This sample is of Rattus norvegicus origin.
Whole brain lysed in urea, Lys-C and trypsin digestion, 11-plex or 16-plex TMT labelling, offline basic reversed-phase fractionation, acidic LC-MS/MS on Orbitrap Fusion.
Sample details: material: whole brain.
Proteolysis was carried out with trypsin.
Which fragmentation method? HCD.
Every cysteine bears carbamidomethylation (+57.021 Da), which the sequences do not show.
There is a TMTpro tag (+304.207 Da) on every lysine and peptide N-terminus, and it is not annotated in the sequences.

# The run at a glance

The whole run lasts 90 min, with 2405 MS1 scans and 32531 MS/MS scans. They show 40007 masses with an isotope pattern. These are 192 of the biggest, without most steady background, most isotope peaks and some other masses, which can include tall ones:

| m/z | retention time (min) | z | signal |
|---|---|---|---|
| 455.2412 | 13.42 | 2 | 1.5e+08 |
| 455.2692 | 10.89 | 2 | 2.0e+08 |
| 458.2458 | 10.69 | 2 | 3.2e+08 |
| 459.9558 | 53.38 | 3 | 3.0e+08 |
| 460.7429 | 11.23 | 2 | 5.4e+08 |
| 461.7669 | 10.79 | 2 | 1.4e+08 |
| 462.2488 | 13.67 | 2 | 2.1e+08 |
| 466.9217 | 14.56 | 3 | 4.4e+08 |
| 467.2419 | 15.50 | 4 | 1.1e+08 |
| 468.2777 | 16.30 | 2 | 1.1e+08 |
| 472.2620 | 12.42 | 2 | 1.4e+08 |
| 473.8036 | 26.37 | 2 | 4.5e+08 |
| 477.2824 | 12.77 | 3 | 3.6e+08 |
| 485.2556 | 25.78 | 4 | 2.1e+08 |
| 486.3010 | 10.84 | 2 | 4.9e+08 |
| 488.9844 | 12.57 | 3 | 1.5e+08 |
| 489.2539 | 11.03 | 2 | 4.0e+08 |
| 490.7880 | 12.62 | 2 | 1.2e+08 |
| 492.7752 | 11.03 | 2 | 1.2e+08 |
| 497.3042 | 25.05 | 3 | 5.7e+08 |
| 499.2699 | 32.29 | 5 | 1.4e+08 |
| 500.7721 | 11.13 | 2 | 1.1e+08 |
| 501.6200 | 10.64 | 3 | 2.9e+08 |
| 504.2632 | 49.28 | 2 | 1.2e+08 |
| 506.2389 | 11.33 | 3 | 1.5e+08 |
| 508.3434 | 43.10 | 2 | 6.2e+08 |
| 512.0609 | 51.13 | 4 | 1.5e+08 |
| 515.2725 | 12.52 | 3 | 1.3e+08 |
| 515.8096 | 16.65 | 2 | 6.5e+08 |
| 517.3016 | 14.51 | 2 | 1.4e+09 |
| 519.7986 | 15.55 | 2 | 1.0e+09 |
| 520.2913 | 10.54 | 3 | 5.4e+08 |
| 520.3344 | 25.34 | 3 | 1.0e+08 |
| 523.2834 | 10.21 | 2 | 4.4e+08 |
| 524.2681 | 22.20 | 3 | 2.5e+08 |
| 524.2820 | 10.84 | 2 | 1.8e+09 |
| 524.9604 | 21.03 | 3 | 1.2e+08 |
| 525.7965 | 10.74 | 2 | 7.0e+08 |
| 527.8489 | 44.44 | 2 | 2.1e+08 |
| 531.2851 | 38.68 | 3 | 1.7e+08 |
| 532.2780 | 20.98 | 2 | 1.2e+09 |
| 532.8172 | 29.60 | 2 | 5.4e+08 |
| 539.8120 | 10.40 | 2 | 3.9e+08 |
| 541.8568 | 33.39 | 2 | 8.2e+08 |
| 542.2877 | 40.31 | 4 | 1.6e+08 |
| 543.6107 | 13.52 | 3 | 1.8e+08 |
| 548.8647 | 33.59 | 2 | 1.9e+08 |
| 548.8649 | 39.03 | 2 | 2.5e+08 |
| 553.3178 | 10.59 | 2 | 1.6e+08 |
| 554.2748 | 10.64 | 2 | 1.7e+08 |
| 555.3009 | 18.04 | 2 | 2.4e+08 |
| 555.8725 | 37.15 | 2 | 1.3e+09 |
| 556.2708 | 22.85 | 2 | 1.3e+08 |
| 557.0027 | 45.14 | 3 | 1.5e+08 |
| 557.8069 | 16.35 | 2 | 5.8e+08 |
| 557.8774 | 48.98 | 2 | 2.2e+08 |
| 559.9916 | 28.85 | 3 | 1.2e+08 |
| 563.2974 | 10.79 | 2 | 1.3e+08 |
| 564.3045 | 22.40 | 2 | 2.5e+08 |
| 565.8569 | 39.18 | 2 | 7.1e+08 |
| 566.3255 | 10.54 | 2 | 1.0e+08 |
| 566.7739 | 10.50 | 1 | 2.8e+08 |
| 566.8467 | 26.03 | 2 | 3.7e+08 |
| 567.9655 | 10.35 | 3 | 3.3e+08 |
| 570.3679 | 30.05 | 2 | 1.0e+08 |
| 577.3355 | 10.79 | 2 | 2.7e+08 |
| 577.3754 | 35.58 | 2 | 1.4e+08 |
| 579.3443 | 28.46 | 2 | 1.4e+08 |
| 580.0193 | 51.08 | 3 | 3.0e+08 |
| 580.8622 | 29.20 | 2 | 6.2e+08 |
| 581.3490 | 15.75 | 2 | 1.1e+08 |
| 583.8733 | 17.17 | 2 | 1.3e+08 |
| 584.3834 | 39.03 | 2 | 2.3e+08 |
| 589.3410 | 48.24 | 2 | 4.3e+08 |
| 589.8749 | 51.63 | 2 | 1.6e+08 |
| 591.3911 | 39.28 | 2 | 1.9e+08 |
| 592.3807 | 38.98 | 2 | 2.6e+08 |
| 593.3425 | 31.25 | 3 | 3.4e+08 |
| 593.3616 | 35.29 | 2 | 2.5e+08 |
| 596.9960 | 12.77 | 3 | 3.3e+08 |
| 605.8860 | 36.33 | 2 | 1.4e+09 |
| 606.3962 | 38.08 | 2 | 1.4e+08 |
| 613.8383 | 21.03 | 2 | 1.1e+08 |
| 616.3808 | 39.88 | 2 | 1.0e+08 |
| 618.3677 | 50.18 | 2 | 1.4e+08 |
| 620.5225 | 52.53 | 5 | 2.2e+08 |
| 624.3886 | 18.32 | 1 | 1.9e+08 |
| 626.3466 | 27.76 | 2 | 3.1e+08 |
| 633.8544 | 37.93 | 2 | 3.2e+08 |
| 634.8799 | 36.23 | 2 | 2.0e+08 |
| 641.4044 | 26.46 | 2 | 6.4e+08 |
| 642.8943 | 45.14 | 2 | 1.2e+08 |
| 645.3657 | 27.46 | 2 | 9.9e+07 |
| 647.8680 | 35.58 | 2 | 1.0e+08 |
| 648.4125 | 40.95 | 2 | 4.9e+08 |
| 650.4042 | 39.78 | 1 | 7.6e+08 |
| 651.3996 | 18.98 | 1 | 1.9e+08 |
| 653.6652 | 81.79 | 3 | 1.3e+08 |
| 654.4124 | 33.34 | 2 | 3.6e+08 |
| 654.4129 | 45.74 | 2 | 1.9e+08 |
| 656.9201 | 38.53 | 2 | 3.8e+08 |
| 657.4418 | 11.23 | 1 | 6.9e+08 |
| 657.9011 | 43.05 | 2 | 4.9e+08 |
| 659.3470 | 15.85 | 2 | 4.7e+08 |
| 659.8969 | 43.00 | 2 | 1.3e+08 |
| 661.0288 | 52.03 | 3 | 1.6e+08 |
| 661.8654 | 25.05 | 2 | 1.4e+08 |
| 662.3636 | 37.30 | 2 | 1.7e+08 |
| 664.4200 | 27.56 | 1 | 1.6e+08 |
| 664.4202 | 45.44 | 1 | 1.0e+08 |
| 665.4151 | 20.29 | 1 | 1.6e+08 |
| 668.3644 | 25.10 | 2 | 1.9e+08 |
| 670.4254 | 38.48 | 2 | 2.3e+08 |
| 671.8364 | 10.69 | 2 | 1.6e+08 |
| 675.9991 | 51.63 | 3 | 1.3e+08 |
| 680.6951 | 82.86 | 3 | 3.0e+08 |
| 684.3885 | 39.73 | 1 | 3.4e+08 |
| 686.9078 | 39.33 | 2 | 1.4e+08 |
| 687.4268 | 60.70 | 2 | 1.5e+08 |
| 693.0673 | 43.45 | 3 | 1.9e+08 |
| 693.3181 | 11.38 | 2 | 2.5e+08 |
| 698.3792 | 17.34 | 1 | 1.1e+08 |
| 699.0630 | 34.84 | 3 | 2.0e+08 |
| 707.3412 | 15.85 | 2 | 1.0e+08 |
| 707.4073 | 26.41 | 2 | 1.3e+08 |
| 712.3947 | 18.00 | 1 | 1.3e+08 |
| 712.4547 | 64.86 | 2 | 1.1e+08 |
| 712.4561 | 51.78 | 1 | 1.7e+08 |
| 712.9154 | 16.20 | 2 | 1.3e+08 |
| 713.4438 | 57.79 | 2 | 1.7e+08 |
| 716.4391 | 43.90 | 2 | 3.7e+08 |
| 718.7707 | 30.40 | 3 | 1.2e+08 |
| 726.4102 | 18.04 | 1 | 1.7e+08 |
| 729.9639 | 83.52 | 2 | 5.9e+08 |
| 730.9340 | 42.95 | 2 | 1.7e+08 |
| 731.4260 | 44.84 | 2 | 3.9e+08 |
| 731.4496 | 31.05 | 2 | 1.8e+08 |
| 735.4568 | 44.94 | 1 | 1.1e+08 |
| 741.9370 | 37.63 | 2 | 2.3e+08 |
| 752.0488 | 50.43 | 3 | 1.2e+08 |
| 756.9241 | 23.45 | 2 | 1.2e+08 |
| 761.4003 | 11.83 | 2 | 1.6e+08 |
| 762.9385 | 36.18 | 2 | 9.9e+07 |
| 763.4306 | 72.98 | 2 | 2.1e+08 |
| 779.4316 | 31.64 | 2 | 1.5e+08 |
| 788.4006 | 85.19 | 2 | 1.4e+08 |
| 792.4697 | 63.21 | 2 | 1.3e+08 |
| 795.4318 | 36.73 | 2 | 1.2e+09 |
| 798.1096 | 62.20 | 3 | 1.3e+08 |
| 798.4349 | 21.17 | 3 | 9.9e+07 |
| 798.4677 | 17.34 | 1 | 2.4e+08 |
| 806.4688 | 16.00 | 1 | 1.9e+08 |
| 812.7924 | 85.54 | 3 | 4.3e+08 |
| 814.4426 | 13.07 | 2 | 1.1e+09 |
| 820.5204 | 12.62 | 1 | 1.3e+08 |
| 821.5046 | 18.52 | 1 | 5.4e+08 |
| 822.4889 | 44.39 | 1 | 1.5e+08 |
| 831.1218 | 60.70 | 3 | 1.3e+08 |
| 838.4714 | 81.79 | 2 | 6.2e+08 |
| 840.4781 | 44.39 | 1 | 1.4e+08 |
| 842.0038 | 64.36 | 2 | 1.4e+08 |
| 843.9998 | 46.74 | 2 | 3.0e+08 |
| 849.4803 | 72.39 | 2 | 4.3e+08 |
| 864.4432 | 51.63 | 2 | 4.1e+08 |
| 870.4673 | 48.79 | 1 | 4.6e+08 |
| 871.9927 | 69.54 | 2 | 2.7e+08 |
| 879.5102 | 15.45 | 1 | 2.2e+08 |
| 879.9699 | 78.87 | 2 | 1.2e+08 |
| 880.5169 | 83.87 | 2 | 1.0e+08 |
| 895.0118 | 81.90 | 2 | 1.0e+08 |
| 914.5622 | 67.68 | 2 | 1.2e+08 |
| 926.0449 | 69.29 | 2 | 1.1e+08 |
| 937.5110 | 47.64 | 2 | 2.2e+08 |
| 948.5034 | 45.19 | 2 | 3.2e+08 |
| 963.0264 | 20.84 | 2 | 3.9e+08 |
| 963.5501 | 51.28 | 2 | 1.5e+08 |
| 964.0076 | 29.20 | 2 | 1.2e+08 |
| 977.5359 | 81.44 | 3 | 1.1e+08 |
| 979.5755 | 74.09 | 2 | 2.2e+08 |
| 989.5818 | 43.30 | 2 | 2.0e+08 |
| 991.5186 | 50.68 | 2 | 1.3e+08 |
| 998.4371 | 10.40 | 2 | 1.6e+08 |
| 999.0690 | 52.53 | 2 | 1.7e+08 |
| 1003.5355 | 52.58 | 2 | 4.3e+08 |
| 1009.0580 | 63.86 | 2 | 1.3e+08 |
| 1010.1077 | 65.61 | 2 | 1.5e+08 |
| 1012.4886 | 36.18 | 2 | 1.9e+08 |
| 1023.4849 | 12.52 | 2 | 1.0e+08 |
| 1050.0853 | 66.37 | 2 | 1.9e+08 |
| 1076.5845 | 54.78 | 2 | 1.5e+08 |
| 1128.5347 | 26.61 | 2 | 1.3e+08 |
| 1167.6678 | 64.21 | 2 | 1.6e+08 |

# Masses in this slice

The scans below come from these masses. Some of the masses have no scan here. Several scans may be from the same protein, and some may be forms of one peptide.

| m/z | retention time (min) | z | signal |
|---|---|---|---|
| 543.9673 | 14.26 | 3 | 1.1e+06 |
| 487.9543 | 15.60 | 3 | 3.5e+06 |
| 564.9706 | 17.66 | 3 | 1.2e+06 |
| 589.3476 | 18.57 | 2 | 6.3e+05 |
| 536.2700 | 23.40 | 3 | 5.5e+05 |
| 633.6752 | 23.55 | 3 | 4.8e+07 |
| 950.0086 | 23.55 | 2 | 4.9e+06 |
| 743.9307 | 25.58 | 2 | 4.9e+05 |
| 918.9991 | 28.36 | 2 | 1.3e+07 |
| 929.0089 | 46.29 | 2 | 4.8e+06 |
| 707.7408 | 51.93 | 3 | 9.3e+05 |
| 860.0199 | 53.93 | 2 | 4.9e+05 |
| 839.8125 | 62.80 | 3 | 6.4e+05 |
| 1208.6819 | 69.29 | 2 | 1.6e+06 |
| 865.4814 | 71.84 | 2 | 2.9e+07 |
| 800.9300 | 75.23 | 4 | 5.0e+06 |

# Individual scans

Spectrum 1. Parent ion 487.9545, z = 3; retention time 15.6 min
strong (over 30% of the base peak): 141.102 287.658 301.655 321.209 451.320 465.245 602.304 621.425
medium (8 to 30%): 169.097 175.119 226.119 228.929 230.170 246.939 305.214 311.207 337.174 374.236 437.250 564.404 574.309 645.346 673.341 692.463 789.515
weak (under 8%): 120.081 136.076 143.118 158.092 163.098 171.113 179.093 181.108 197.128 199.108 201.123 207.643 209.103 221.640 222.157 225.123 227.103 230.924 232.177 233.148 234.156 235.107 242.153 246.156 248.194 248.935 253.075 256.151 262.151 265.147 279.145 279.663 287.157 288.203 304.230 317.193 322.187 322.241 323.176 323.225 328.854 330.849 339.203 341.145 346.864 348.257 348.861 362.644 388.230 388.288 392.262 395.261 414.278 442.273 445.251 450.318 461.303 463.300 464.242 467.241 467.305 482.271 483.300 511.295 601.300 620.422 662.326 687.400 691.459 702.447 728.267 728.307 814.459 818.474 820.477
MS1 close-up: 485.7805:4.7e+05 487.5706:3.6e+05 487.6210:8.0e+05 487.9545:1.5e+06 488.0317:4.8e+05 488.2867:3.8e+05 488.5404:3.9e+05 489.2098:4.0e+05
Peaks accounted for:
* 451.32 = y1+
* 564.40 = y2+
* 621.43 = y3+
* 692.46 = y4+
* 789.52 = y5+
* 395.26 = y5++
* 465.25 = b1+
* 602.30 = b2+
* 301.66 = b2++
* 673.34 = b3+
* 337.17 = b3++
* 437.25 = a1+
* 574.31 = a2+
* 645.35 = a3+
* 141.10 = internal AP-CO
* 143.12 = internal GL-CO
* 169.10 = internal AP
* 171.11 = internal GL
* 181.11 = internal HA-CO
* 209.10 = internal HA
* 226.12 = internal PAG
* 339.20 = internal PAGL
* 305.21 = whole tag
Ranking:
1. CHAPAGLK - 0.99
Protein: Leucine-rich repeat-containing protein 4B (Lrrc4b, P0CC10)

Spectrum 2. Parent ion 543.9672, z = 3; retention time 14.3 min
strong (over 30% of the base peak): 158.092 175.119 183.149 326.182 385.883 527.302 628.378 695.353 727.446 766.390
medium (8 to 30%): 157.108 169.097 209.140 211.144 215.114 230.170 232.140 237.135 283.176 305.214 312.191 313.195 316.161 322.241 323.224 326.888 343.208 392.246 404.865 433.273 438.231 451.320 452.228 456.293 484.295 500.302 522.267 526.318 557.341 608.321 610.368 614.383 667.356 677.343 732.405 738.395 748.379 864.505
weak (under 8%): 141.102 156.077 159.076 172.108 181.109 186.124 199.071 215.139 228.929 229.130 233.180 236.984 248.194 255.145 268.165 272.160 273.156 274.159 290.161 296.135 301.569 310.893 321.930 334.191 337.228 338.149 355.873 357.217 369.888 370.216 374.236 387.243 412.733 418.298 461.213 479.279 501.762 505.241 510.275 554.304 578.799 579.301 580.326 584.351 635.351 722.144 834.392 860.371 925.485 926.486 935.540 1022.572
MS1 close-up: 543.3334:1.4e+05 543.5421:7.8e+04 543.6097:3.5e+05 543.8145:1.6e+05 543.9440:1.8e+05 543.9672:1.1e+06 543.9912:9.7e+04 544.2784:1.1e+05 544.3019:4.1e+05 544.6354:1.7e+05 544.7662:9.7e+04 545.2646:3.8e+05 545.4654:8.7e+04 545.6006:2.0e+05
Peaks accounted for:
* 175.12 = y1+
* 343.21 = y3+
* 172.11 = y3++
* 456.29 = y4+
* 557.34 = y5+
* 628.38 = y6+
* 727.45 = y7+
* 864.51 = y8+
* 935.54 = y9+
* 1022.57 = y10+
* 392.25 = b1+
* 479.28 = b2+
* 608.32 = b3+
* 695.35 = b4+
* 766.39 = b5+
* 452.23 = b6++
* 501.76 = b7++
* 157.11 = y1-H2O+
* 158.09 = y1-NH3+
* 229.13 = y2-NH3+
* 326.18 = y3-NH3+
* 610.37 = y6-H2O+
* 677.34 = b4-H2O+
* 748.38 = b5-H2O+
* 578.80 = b9-H2O++
* 580.33 = a3+
* 667.36 = a4+
* 738.40 = a5+
* 141.10 = internal PA-CO
* 159.08 = internal SA
* 169.10 = internal PA
* 183.15 = internal LP-CO
* 209.14 = internal HV-CO
* 211.14 = internal LP
* 215.14 = internal TL
* 237.14 = internal HV
* 272.16 = internal VAT
* 296.14 = internal SAH
* 312.19 = internal TLP
* 305.21 = whole tag
* 579.30 = b9-H2O++ 13C
Ranking:
1. SSESAHVATLPAR - 0.99
Protein: Spectrin beta chain, non-erythrocytic 2 (Sptbn2, Q9QWN8)

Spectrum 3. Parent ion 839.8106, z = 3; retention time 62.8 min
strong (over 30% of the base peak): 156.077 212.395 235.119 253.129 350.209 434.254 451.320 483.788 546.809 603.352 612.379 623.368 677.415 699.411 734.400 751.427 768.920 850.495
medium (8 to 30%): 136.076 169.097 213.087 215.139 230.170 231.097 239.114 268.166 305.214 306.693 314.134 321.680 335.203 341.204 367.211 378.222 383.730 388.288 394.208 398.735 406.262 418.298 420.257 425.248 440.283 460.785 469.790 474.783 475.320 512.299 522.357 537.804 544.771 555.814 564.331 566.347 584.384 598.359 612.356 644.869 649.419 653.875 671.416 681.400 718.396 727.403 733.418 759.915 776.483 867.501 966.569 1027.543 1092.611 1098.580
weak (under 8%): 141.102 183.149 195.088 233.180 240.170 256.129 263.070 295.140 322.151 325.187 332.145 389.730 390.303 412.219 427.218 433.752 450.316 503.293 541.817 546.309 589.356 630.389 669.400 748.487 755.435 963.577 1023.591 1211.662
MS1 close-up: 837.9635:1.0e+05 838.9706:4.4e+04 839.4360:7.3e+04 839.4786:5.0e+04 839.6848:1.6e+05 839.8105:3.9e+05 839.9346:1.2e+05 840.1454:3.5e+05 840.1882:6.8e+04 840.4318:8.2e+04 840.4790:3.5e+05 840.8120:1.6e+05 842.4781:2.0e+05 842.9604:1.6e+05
Peaks accounted for:
* 451.32 = y1+
* 566.35 = y2+
* 623.37 = y3+
* 751.43 = y4+
* 850.50 = y5+
* 963.58 = y6+
* 418.30 = b1+
* 475.32 = b2+
* 612.38 = b3+
* 306.69 = b3++
* 699.41 = b4+
* 350.21 = b4++
* 398.74 = b5++
* 867.50 = b6+
* 434.25 = b6++
* 966.57 = b7+
* 483.79 = b7++
* 1023.59 = b8+
* 512.30 = b8++
* 555.81 = b9++
* 612.36 = b10++
* 727.40 = b12++
* 733.42 = y4-H2O+
* 734.40 = y4-NH3+
* 367.21 = y4-H2O++
* 681.40 = b4-H2O+
* 341.20 = b4-H2O++
* 389.73 = b5-H2O++
* 425.25 = b6-H2O++
* 474.78 = b7-H2O++
* 503.29 = b8-H2O++
* 1092.61 = b9-H2O+
* 546.81 = b9-H2O++
* 603.35 = b10-H2O++
* 653.88 = b11-H2O++
* 718.40 = b12-H2O++
* 768.92 = b13-H2O++
* 390.30 = a1+
* 584.38 = a3+
* 671.42 = a4+
* 141.10 = internal PA-CO
* 169.10 = internal PA
* 195.09 = internal GH
* 213.09 = internal TE-H2O
* 215.14 = internal IT
* 231.10 = internal TE
* 256.13 = internal SPA
* 268.17 = internal PAV
* 314.13 = internal TET-H2O
* 322.15 = internal HSP
* 325.19 = internal PAVG
* 332.15 = internal TET
* 412.22 = internal PAVGS
* 305.21 = whole tag
Ranking:
1. LGHSPAVGSITETLVQGDK - 0.99
Protein: Leucine-rich repeat transmembrane protein FLRT1 (Flrt1, D4AC39)

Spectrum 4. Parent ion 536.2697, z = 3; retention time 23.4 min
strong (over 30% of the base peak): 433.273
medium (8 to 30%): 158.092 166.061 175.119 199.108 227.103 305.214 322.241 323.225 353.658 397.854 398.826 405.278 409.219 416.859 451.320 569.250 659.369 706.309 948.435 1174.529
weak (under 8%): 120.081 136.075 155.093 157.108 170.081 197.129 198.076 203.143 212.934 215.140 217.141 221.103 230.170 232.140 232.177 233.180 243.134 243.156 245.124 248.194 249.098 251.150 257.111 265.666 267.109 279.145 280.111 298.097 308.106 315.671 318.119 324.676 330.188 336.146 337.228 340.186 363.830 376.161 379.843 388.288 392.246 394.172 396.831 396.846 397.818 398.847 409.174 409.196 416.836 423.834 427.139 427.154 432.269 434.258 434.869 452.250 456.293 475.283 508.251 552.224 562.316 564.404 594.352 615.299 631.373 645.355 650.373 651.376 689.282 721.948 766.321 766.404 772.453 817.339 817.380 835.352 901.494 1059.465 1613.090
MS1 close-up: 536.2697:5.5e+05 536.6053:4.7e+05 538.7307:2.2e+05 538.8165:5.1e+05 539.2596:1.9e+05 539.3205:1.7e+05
Peaks accounted for:
* 175.12 = y1+
* 409.22 = y3+
* 569.25 = y4+
* 706.31 = y5+
* 353.66 = y5++
* 835.35 = y6+
* 948.44 = y7+
* 1174.53 = y9+
* 433.27 = b1+
* 659.37 = b3+
* 772.45 = b4+
* 901.49 = b5+
* 157.11 = y1-H2O+
* 158.09 = y1-NH3+
* 245.12 = y2-NH3+
* 552.22 = y4-NH3+
* 689.28 = y5-NH3+
* 817.34 = y6-H2O+
* 409.17 = y6-H2O++
* 1059.47 = y8-H2O+
* 405.28 = a1+
* 631.37 = a3+
* 199.11 = internal PE-CO
* 215.14 = internal EL-CO
* 227.10 = internal PE
* 243.13 = internal EL
* 249.10 = internal EH-H2O
* 267.11 = internal EH
* 280.11 = internal CF-CO
* 298.10 = internal HC
* 308.11 = internal CF
* 340.19 = internal PEL
* 427.14 = internal EHC
* 766.32 = internal PELEHC
* 120.08 = imm(F)
* 305.21 = whole tag
Ranking:
1. QPELEHCFSR - 0.99
Protein: Valine--tRNA ligase, mitochondrial (Vars2, Q6MG21)

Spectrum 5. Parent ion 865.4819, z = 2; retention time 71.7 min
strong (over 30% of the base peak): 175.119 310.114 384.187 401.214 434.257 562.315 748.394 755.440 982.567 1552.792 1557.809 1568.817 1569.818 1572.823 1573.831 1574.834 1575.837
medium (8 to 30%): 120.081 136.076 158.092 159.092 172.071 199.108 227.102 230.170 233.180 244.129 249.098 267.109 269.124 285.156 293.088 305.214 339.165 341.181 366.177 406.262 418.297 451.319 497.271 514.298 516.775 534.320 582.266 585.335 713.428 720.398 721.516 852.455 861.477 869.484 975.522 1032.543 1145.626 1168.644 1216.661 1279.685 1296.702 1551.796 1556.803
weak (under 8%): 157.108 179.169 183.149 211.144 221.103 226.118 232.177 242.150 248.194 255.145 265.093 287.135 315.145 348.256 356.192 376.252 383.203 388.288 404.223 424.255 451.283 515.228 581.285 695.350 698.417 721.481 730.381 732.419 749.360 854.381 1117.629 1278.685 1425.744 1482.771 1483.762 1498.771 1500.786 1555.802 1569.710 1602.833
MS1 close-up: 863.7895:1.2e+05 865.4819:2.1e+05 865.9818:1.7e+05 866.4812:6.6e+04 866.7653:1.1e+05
Peaks accounted for:
* 175.12 = y1+
* 401.21 = y3+
* 514.30 = y4+
* 585.34 = y5+
* 698.42 = y6+
* 755.44 = y7+
* 869.48 = y8+
* 982.57 = y9+
* 1168.64 = y10+
* 1296.70 = y11+
* 434.26 = b1+
* 562.32 = b2+
* 748.39 = b3+
* 861.48 = b4+
* 975.52 = b5+
* 1032.54 = b6+
* 1145.63 = b7+
* 1216.66 = b8+
* 157.11 = y1-H2O+
* 158.09 = y1-NH3+
* 287.14 = y2-NH3+
* 383.20 = y3-H2O+
* 384.19 = y3-NH3+
* 497.27 = y4-NH3+
* 852.46 = y8-NH3+
* 1278.69 = y11-H2O+
* 1279.69 = y11-NH3+
* 730.38 = b3-H2O+
* 406.26 = a1+
* 534.32 = a2+
* 720.40 = a3+
* 1117.63 = a7+
* 172.07 = internal NG
* 183.15 = internal LP-CO
* 199.11 = internal PE-CO
* 211.14 = internal LP
* 227.10 = internal PE
* 242.15 = internal GLA
* 285.16 = internal LNG
* 315.15 = internal QW
* 356.19 = internal NGLA
* 159.09 = imm(W)
* 305.21 = whole tag
Ranking:
1. EQWLNGLALPER - 0.99
Protein: Spectrin beta chain, non-erythrocytic 2 (Sptbn2, Q9QWN8)

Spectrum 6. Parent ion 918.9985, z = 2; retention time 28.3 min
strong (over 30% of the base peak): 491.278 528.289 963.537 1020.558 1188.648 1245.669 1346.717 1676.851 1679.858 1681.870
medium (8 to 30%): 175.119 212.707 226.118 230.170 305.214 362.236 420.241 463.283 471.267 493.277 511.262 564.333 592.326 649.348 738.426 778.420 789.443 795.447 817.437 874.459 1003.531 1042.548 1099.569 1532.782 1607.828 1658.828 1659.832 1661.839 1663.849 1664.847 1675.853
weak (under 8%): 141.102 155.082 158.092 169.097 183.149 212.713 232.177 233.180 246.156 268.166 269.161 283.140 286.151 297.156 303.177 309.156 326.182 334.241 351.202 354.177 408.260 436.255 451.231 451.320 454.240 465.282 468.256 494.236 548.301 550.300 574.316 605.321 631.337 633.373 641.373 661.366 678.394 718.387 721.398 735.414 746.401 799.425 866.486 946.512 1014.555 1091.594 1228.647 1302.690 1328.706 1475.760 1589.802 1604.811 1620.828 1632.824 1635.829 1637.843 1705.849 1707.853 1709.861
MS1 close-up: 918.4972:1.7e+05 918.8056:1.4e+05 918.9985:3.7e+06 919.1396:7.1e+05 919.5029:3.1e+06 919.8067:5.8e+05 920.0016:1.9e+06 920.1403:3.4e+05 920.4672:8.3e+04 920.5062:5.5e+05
Peaks accounted for:
* 175.12 = y1+
* 246.16 = y2+
* 303.18 = y3+
* 471.27 = y5+
* 528.29 = y6+
* 641.37 = y7+
* 738.43 = y8+
* 795.45 = y9+
* 866.49 = y10+
* 963.54 = y11+
* 1020.56 = y12+
* 1091.59 = y13+
* 1188.65 = y14+
* 1245.67 = y15+
* 1346.72 = y16+
* 1475.76 = y17+
* 362.24 = b1+
* 491.28 = b2+
* 592.33 = b3+
* 649.35 = b4+
* 746.40 = b5+
* 817.44 = b6+
* 874.46 = b7+
* 1042.55 = b9+
* 1099.57 = b10+
* 158.09 = y1-NH3+
* 286.15 = y3-NH3+
* 454.24 = y5-NH3+
* 511.26 = y6-NH3+
* 721.40 = y8-NH3+
* 778.42 = y9-NH3+
* 946.51 = y11-NH3+
* 1003.53 = y12-NH3+
* 1228.65 = y15-NH3+
* 1328.71 = y16-H2O+
* 574.32 = b3-H2O+
* 631.34 = b4-H2O+
* 799.43 = b6-H2O+
* 334.24 = a1+
* 463.28 = a2+
* 564.33 = a3+
* 789.44 = a6+
* 1014.56 = a9+
* 141.10 = internal PA-CO
* 155.08 = internal GP
* 169.10 = internal PA
* 226.12 = internal GPA
* 268.17 = internal GPI
* 283.14 = internal GPAG
* 297.16 = internal AGPA
* 436.26 = internal PAGPI
* 451.23 = internal PAGPAG
* 493.28 = internal PAGPIG
* 305.21 = whole tag
Ranking:
1. GETGPAGPAGPIGPAGAR - 0.99
Protein: Collagen alpha-1(I) chain (Col1a1, P02454)

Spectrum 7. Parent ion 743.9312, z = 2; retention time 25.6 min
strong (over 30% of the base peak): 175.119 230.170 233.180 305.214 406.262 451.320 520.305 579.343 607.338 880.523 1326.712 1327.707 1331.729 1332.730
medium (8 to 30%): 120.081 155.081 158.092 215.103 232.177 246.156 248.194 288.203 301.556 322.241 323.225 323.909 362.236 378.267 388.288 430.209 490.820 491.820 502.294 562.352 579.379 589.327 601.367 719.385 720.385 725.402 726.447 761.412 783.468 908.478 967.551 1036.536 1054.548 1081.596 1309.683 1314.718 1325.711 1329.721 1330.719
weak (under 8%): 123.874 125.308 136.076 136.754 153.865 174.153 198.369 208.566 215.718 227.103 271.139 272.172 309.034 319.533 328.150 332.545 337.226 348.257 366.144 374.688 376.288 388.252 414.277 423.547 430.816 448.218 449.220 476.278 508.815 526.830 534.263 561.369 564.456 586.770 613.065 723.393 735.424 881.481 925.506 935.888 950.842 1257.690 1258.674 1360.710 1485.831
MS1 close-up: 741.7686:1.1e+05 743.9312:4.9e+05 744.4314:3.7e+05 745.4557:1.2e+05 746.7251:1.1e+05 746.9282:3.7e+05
Peaks accounted for:
* 451.32 = y1+
* 579.38 = y2+
* 726.45 = y3+
* 783.47 = y4+
* 880.52 = y5+
* 967.55 = y6+
* 1081.60 = y7+
* 406.26 = b1+
* 520.31 = b2+
* 607.34 = b3+
* 761.41 = b5+
* 908.48 = b6+
* 1036.54 = b7+
* 561.37 = y2-H2O+
* 562.35 = y2-NH3+
* 502.29 = b2-H2O+
* 589.33 = b3-H2O+
* 378.27 = a1+
* 579.34 = a3+
* 430.21 = internal PGFQ
* 120.08 = imm(F)
* 305.21 = whole tag
Ranking:
1. TNSPGFQK - 0.99
Protein: RNA binding motif protein 26 (Rbm26, D3ZRC3)

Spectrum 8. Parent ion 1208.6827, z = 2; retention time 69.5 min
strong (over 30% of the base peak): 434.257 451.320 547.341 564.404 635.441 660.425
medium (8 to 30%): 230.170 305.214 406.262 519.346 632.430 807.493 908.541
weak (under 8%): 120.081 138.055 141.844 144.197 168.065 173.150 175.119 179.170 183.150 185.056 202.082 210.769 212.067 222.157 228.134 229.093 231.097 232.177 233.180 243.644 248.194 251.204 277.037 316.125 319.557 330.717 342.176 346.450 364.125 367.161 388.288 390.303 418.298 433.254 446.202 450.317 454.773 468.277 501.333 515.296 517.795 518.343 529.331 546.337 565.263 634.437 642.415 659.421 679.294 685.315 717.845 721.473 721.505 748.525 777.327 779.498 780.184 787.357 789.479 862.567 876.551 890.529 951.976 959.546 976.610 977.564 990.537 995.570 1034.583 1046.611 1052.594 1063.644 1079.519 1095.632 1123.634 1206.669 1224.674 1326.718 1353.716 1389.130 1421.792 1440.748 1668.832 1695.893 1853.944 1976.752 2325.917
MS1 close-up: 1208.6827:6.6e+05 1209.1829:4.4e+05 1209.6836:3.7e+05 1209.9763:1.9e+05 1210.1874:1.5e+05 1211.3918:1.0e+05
Peaks accounted for:
* 451.32 = y1+
* 564.40 = y2+
* 635.44 = y3+
* 748.53 = y4+
* 862.57 = y5+
* 976.61 = y6+
* 1063.64 = y7+
* 1421.79 = y11+
* 434.26 = b1+
* 547.34 = b2+
* 660.43 = b3+
* 807.49 = b4+
* 908.54 = b5+
* 995.57 = b6+
* 1052.59 = b7+
* 1123.63 = b8+
* 1224.67 = b9+
* 1353.72 = b10+
* 1440.75 = b11+
* 1668.83 = b13+
* 1046.61 = y7-NH3+
* 529.33 = b2-H2O+
* 642.42 = b3-H2O+
* 789.48 = b4-H2O+
* 890.53 = b5-H2O+
* 977.56 = b6-H2O+
* 1034.58 = b7-H2O+
* 1206.67 = b9-H2O+
* 406.26 = a1+
* 519.35 = a2+
* 632.43 = a3+
* 779.50 = a4+
* 1095.63 = a8+
* 202.08 = internal SN
* 228.13 = internal NI
* 229.09 = internal NN
* 231.10 = internal TE
* 316.13 = internal SNN
* 342.18 = internal NNI
* 120.08 = imm(F)
* 305.21 = whole tag
Ranking:
1. EIIFTSGATESNNIAIK - 0.99
Protein: Cysteine desulfurase (Nfs1, Q99P39)

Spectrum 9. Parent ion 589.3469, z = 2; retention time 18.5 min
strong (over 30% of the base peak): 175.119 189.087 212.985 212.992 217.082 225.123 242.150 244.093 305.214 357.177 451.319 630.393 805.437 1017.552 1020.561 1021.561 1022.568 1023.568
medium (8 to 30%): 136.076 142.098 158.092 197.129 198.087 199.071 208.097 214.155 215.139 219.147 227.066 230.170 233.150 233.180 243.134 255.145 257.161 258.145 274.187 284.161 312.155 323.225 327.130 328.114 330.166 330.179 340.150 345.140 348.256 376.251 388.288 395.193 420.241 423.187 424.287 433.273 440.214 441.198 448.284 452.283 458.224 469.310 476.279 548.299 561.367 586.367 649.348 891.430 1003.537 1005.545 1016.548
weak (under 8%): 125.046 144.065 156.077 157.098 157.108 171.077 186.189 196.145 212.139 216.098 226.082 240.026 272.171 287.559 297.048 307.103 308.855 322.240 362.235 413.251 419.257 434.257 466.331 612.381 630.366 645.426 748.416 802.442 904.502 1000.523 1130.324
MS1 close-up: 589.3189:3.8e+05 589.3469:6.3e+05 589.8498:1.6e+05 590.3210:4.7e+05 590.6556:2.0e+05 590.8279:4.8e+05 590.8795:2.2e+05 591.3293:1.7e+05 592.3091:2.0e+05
Peaks accounted for:
* 175.12 = y1+
* 274.19 = y2+
* 630.39 = y6+
* 802.44 = y8+
* 376.25 = b1+
* 433.27 = b2+
* 548.30 = b3+
* 649.35 = b4+
* 748.42 = b5+
* 805.44 = b6+
* 904.50 = b7+
* 157.11 = y1-H2O+
* 158.09 = y1-NH3+
* 257.16 = y2-NH3+
* 413.25 = y4-NH3+
* 612.38 = y6-H2O+
* 348.26 = a1+
* 258.15 = internal TVG
* 305.21 = whole tag
Ranking:
1. AGDTVGVVR - 0.99
Protein: Neuralized-like protein 4 (Neurl4, D4A198)

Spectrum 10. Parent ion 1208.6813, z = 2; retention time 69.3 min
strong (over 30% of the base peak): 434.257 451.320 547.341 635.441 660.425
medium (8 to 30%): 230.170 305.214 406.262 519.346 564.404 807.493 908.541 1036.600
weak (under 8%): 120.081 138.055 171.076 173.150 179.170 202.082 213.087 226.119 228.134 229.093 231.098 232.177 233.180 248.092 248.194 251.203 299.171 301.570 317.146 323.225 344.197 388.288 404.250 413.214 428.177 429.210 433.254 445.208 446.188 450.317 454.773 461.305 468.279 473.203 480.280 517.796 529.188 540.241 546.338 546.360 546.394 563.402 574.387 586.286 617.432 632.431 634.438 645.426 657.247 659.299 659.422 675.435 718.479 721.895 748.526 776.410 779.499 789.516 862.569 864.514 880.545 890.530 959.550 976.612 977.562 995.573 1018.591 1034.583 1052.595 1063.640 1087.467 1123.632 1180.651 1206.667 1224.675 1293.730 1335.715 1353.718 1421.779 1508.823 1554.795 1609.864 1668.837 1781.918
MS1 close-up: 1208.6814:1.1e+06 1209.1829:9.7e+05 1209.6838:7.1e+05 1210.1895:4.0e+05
The same precursor as scan 8 and at about the same time. The peaks in common include that scan's y1+, y2+, y3+, y4+, y5+, y6+, y7+ and y11+.
Peaks accounted for:
* 451.32 = y1+
* 564.40 = y2+
* 635.44 = y3+
* 748.53 = y4+
* 862.57 = y5+
* 976.61 = y6+
* 1063.64 = y7+
* 1293.73 = y9+
* 1421.78 = y11+
* 1508.82 = y12+
* 1609.86 = y13+
* 434.26 = b1+
* 547.34 = b2+
* 660.43 = b3+
* 807.49 = b4+
* 908.54 = b5+
* 995.57 = b6+
* 1052.60 = b7+
* 1123.63 = b8+
* 1224.68 = b9+
* 1353.72 = b10+
* 1554.80 = b12+
* 1668.84 = b13+
* 1781.92 = b14+
* 546.39 = y2-H2O+
* 617.43 = y3-H2O+
* 890.53 = b5-H2O+
* 977.56 = b6-H2O+
* 1034.58 = b7-H2O+
* 1206.67 = b9-H2O+
* 1335.72 = b10-H2O+
* 406.26 = a1+
* 519.35 = a2+
* 632.43 = a3+
* 779.50 = a4+
* 880.55 = a5+
* 202.08 = internal SN
* 213.09 = internal TE-H2O
* 228.13 = internal NI
* 229.09 = internal NN
* 231.10 = internal TE
* 299.17 = internal NIA
* 317.15 = internal TSGA
* 413.21 = internal NNIA
* 429.21 = internal SNNI
* 120.08 = imm(F)
* 305.21 = whole tag
Ranking:
1. EIIFTSGATESNNIAIK - 0.99
Protein: Cysteine desulfurase (Nfs1, Q99P39)

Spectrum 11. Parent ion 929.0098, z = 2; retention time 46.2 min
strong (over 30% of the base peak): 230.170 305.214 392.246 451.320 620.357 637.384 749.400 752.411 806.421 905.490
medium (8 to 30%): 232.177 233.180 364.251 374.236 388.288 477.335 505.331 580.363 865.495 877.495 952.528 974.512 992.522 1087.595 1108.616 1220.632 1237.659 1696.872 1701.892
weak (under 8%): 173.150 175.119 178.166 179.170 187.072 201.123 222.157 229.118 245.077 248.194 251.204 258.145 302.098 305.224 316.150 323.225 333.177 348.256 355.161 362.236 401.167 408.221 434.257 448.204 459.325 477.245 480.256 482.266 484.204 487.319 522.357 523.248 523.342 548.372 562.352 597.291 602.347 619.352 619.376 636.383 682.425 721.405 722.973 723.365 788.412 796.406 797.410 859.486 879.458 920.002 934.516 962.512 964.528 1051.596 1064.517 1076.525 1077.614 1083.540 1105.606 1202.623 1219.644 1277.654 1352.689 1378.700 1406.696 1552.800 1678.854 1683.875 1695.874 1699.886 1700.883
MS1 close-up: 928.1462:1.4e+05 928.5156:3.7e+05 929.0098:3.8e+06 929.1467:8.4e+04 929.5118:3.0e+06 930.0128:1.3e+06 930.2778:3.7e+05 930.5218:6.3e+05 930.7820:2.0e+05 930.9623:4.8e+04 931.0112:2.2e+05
Peaks accounted for:
* 451.32 = y1+
* 580.36 = y2+
* 637.38 = y3+
* 752.41 = y4+
* 865.50 = y5+
* 952.53 = y6+
* 1051.60 = y7+
* 1108.62 = y8+
* 1237.66 = y9+
* 1352.69 = y10+
* 392.25 = b1+
* 505.33 = b2+
* 620.36 = b3+
* 749.40 = b4+
* 806.42 = b5+
* 905.49 = b6+
* 992.52 = b7+
* 1105.61 = b8+
* 1220.63 = b9+
* 1277.65 = b10+
* 1406.70 = b11+
* 562.35 = y2-H2O+
* 619.38 = y3-H2O+
* 934.52 = y6-H2O+
* 1219.64 = y9-H2O+
* 487.32 = b2-H2O+
* 602.35 = b3-H2O+
* 788.41 = b5-H2O+
* 974.51 = b7-H2O+
* 1087.60 = b8-H2O+
* 1202.62 = b9-H2O+
* 364.25 = a1+
* 477.34 = a2+
* 721.41 = a4+
* 877.50 = a6+
* 964.53 = a7+
* 1077.61 = a8+
* 1378.70 = a11+
* 920.00 = precursor-H2O++
* 187.07 = internal EG
* 201.12 = internal SI
* 229.12 = internal LD
* 245.08 = internal DE
* 302.10 = internal DEG
* 316.15 = internal SID
* 401.17 = internal DEGV
* 305.21 = whole tag
Ranking:
1. SLDEGVSIDGEK - 0.99
Protein: Voltage-dependent R-type calcium channel subunit alpha-1E (Cacna1e, Q07652)

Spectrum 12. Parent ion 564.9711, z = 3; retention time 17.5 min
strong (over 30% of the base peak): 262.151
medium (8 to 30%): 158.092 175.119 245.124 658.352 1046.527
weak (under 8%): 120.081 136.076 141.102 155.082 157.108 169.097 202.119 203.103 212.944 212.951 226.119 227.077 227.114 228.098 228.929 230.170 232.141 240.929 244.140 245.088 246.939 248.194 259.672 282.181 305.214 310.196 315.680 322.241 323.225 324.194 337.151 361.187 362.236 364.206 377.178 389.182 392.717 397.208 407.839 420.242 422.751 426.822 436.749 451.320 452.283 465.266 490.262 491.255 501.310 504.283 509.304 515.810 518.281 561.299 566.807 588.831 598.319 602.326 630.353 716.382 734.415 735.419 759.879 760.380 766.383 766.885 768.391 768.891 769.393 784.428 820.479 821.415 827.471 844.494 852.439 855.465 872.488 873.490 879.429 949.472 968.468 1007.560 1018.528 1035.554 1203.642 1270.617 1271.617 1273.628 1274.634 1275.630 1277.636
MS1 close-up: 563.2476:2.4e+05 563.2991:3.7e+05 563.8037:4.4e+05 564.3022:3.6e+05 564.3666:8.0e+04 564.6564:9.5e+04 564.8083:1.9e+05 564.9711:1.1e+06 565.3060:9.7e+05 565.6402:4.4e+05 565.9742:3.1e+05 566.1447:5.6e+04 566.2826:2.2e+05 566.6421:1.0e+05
Peaks accounted for:
* 175.12 = y1+
* 262.15 = y2+
* 377.18 = y3+
* 490.26 = y4+
* 561.30 = y5+
* 658.35 = y6+
* 821.42 = y7+
* 949.47 = y9+
* 1046.53 = y10+
* 362.24 = b1+
* 259.67 = b2++
* 324.19 = b3++
* 872.49 = b6+
* 436.75 = b6++
* 1035.55 = b7+
* 518.28 = b7++
* 566.81 = b8++
* 1203.64 = b9+
* 602.33 = b9++
* 716.38 = b11++
* 157.11 = y1-H2O+
* 158.09 = y1-NH3+
* 244.14 = y2-H2O+
* 245.12 = y2-NH3+
* 501.31 = b2-NH3+
* 630.35 = b3-NH3+
* 315.68 = b3-NH3++
* 364.21 = b4-NH3++
* 784.43 = b5-NH3+
* 392.72 = b5-NH3++
* 855.47 = b6-NH3+
* 1018.53 = b7-NH3+
* 844.49 = a6+
* 1007.56 = a7+
* 141.10 = internal PA-CO
* 155.08 = internal PG
* 169.10 = internal PA
* 226.12 = internal PGA
* 282.18 = internal PAL
* 389.18 = internal PGAY
* 397.21 = internal PALD
* 136.08 = imm(Y)
* 305.21 = whole tag
Ranking:
1. GREPGAYPALDSR - 0.99
Protein: Secretogranin-1 (Chgb, O35314)

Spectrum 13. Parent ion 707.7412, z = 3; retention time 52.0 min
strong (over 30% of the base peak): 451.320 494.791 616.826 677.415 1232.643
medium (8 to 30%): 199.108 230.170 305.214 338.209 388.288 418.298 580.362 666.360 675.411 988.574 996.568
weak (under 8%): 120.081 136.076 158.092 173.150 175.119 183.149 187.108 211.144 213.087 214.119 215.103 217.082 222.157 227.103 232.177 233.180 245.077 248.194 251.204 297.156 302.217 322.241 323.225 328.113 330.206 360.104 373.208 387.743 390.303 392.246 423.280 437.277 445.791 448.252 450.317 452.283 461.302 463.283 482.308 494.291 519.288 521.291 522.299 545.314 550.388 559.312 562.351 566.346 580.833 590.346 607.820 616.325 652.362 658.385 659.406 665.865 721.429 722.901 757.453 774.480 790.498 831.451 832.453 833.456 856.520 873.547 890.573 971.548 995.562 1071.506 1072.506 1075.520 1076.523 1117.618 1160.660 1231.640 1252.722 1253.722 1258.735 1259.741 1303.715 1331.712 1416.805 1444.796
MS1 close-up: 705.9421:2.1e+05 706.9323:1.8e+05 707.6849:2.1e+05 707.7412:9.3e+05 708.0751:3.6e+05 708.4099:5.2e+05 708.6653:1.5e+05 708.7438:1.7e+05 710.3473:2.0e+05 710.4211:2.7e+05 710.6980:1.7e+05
Peaks accounted for:
* 451.32 = y1+
* 580.36 = y2+
* 677.42 = y3+
* 790.50 = y4+
* 675.41 = b3+
* 338.21 = b3++
* 774.48 = b4+
* 387.74 = b4++
* 873.55 = b5+
* 437.28 = b5++
* 988.57 = b6+
* 494.79 = b6++
* 1117.62 = b7+
* 559.31 = b7++
* 1232.64 = b8+
* 616.83 = b8++
* 1331.71 = b9+
* 666.36 = b9++
* 1444.80 = b10+
* 722.90 = b10++
* 562.35 = y2-H2O+
* 659.41 = y3-H2O+
* 330.21 = y3-H2O++
* 494.29 = y6-NH3++
* 1231.64 = y8-NH3+
* 616.33 = y8-NH3++
* 658.39 = b3-NH3+
* 757.45 = b4-NH3+
* 856.52 = b5-NH3+
* 971.55 = b6-NH3+
* 607.82 = b8-H2O++
* 1303.72 = a9+
* 1416.81 = a10+
* 183.15 = internal LP-CO
* 187.11 = internal VD-CO
* 199.11 = internal PE-CO
* 211.14 = internal LP
* 215.10 = internal VD
* 217.08 = internal DE-CO
* 227.10 = internal PE
* 245.08 = internal DE
* 360.10 = internal DED
* 305.21 = whole tag
Ranking:
1. RVDVVDEDVLPEK - 0.99
Protein: Zinc finger protein 185 (Zfp185, A0A0G2JUQ6)

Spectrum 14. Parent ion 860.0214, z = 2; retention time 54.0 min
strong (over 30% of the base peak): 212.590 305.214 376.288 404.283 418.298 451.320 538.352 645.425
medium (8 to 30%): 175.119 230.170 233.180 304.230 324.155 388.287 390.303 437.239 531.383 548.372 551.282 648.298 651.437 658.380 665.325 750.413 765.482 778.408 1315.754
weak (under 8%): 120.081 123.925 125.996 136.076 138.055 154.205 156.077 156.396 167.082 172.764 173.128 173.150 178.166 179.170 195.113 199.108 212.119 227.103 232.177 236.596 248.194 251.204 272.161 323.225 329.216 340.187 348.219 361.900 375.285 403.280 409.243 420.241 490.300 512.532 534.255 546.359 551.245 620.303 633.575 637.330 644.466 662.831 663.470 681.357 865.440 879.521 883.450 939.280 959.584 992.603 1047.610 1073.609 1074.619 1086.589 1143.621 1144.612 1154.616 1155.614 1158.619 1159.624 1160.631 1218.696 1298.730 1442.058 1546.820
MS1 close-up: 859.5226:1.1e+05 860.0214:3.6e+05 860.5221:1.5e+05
Peaks accounted for:
* 451.32 = y1+
* 538.35 = y2+
* 651.44 = y3+
* 765.48 = y4+
* 879.52 = y5+
* 992.60 = y6+
* 1218.70 = y8+
* 1315.75 = y9+
* 658.38 = y9++
* 404.28 = b1+
* 1298.73 = y9-NH3+
* 376.29 = a1+
* 324.16 = internal PPE
* 340.19 = internal PEL
* 437.24 = internal PPEL
* 551.28 = internal PPELN
* 665.33 = internal PPELNN
* 681.36 = internal PELNNI
* 305.21 = whole tag
Ranking:
1. VPPELNNISK - 0.99
Protein: RNA binding motif protein 26 (Rbm26, D3ZRC3)

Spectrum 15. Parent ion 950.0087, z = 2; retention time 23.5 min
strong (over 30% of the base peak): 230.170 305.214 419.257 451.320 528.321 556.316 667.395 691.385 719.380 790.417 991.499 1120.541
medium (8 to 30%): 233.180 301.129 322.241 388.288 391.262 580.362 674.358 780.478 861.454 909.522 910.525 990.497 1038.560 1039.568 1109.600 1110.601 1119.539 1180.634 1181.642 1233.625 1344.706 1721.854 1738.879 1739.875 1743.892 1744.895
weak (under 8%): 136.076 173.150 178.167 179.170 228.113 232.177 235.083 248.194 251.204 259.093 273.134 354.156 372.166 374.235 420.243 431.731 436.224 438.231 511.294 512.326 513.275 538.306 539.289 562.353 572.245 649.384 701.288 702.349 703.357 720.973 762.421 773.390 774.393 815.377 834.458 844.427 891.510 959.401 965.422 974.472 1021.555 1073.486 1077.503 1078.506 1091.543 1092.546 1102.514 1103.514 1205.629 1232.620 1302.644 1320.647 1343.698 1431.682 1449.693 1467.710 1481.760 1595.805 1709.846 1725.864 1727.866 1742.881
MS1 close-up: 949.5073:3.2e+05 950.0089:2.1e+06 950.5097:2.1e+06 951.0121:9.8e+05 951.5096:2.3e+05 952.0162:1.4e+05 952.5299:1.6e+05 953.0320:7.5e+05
Peaks accounted for:
* 451.32 = y1+
* 580.36 = y2+
* 667.40 = y3+
* 780.48 = y4+
* 909.52 = y5+
* 1038.56 = y6+
* 1109.60 = y7+
* 1180.63 = y8+
* 1343.70 = y9+
* 419.26 = b1+
* 556.32 = b2+
* 719.38 = b3+
* 790.42 = b4+
* 861.45 = b5+
* 990.50 = b6+
* 1119.54 = b7+
* 1232.62 = b8+
* 562.35 = y2-H2O+
* 649.38 = y3-H2O+
* 891.51 = y5-H2O+
* 538.31 = b2-H2O+
* 539.29 = b2-NH3+
* 702.35 = b3-NH3+
* 773.39 = b4-NH3+
* 844.43 = b5-NH3+
* 1102.51 = b7-NH3+
* 1431.68 = b10-NH3+
* 391.26 = a1+
* 528.32 = a2+
* 691.39 = a3+
* 762.42 = a4+
* 1091.54 = a7+
* 259.09 = internal EE
* 273.13 = internal HY-CO
* 301.13 = internal HY
* 372.17 = internal HYA
* 136.08 = imm(Y)
* 305.21 = whole tag
* 1039.57 = y6+ 13C
* 1103.51 = b7-NH3+ 13C
* 1110.60 = y7+ 13C
Ranking:
1. NHYAAEEISEK - 0.99
Protein: Spectrin beta chain, non-erythrocytic 2 (Sptbn2, Q9QWN8)

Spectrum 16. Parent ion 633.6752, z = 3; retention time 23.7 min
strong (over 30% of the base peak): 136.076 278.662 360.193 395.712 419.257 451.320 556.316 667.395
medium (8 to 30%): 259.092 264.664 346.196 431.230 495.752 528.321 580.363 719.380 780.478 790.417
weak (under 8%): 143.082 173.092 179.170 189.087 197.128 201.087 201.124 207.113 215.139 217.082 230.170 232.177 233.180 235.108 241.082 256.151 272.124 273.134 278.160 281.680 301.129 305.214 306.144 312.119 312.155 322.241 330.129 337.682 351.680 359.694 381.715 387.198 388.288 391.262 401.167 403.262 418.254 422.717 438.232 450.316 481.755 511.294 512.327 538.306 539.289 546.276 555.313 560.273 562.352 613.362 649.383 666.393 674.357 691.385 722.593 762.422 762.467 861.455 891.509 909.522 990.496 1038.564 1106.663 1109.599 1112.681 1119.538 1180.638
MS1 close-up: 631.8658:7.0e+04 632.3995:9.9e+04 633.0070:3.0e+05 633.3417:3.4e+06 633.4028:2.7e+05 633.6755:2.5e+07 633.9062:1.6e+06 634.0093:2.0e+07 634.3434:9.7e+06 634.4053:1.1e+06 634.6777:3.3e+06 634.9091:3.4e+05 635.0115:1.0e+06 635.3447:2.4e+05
Same neutral mass as scan 15, at another charge and at about the same time. The peaks in common include scan 15's y1+, y2+, y3+, y4+, y5+, y6+, y7+ and y8+.
Peaks accounted for:
* 451.32 = y1+
* 580.36 = y2+
* 667.40 = y3+
* 780.48 = y4+
* 909.52 = y5+
* 1038.56 = y6+
* 1109.60 = y7+
* 1180.64 = y8+
* 419.26 = b1+
* 556.32 = b2+
* 278.66 = b2++
* 719.38 = b3+
* 360.19 = b3++
* 790.42 = b4+
* 395.71 = b4++
* 861.46 = b5+
* 431.23 = b5++
* 990.50 = b6+
* 495.75 = b6++
* 1119.54 = b7+
* 560.27 = b7++
* 562.35 = y2-H2O+
* 281.68 = y2-H2O++
* 649.38 = y3-H2O+
* 762.47 = y4-H2O+
* 891.51 = y5-H2O+
* 538.31 = b2-H2O+
* 539.29 = b2-NH3+
* 351.68 = b3-NH3++
* 387.20 = b4-NH3++
* 422.72 = b5-NH3++
* 391.26 = a1+
* 528.32 = a2+
* 691.39 = a3+
* 762.42 = a4+
* 143.08 = internal AA
* 173.09 = internal AE-CO
* 189.09 = internal SE-CO
* 201.09 = internal AE
* 201.12 = internal IS
* 207.11 = internal YA-CO
* 217.08 = internal SE
* 235.11 = internal YA
* 241.08 = internal EE-H2O
* 259.09 = internal EE
* 272.12 = internal AAE
* 273.13 = internal HY-CO
* 301.13 = internal HY
* 306.14 = internal YAA
* 312.12 = internal AEE-H2O
* 330.13 = internal AEE
* 401.17 = internal AAEE
* 136.08 = imm(Y)
* 305.21 = whole tag
Ranking:
1. NHYAAEEISEK - 0.99
Protein: Spectrin beta chain, non-erythrocytic 2 (Sptbn2, Q9QWN8)

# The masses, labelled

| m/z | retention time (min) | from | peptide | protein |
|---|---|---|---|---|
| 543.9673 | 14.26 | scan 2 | SSESAHVATLPAR | Sptbn2 |
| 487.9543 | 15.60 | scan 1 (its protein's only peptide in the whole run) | CHAPAGLK | Lrrc4b (rests on one peptide) |
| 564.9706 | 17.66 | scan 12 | GREPGAYPALDSR | Chgb |
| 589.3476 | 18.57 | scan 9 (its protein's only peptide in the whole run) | AGDTVGVVR | Neurl4 (rests on one peptide) |
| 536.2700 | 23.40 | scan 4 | QPELEHCFSR | Vars2 |
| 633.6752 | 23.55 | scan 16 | NHYAAEEISEK | Sptbn2 |
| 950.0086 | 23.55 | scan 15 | NHYAAEEISEK | Sptbn2 |
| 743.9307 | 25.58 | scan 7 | TNSPGFQK | Rbm26 |
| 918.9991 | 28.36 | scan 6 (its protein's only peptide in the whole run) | GETGPAGPAGPIGPAGAR | Col1a1 (rests on one peptide) |
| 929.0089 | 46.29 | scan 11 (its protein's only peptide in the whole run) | SLDEGVSIDGEK | Cacna1e (rests on one peptide) |
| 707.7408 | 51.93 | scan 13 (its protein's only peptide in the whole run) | RVDVVDEDVLPEK | Zfp185 (rests on one peptide) |
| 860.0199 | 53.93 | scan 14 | VPPELNNISK | Rbm26 |
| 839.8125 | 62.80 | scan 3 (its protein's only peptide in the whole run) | LGHSPAVGSITETLVQGDK | Flrt1 (rests on one peptide) |
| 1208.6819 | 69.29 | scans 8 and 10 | EIIFTSGATESNNIAIK | Nfs1 |
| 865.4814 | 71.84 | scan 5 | EQWLNGLALPER | Sptbn2 |
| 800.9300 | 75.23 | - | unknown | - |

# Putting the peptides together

- Scans 2, 5, 15 and 16: 3 peptides of Spectrin beta chain, non-erythrocytic 2 (Sptbn2, Q9QWN8). These scans cover residues 872-883, 1977-1987 and 2199-2211 of its 2388 residues.
- Scans 7 and 14: 2 peptides of RNA binding motif protein 26 (Rbm26, D3ZRC3). These scans cover residues 526-533 and 549-558 of its 1017 residues.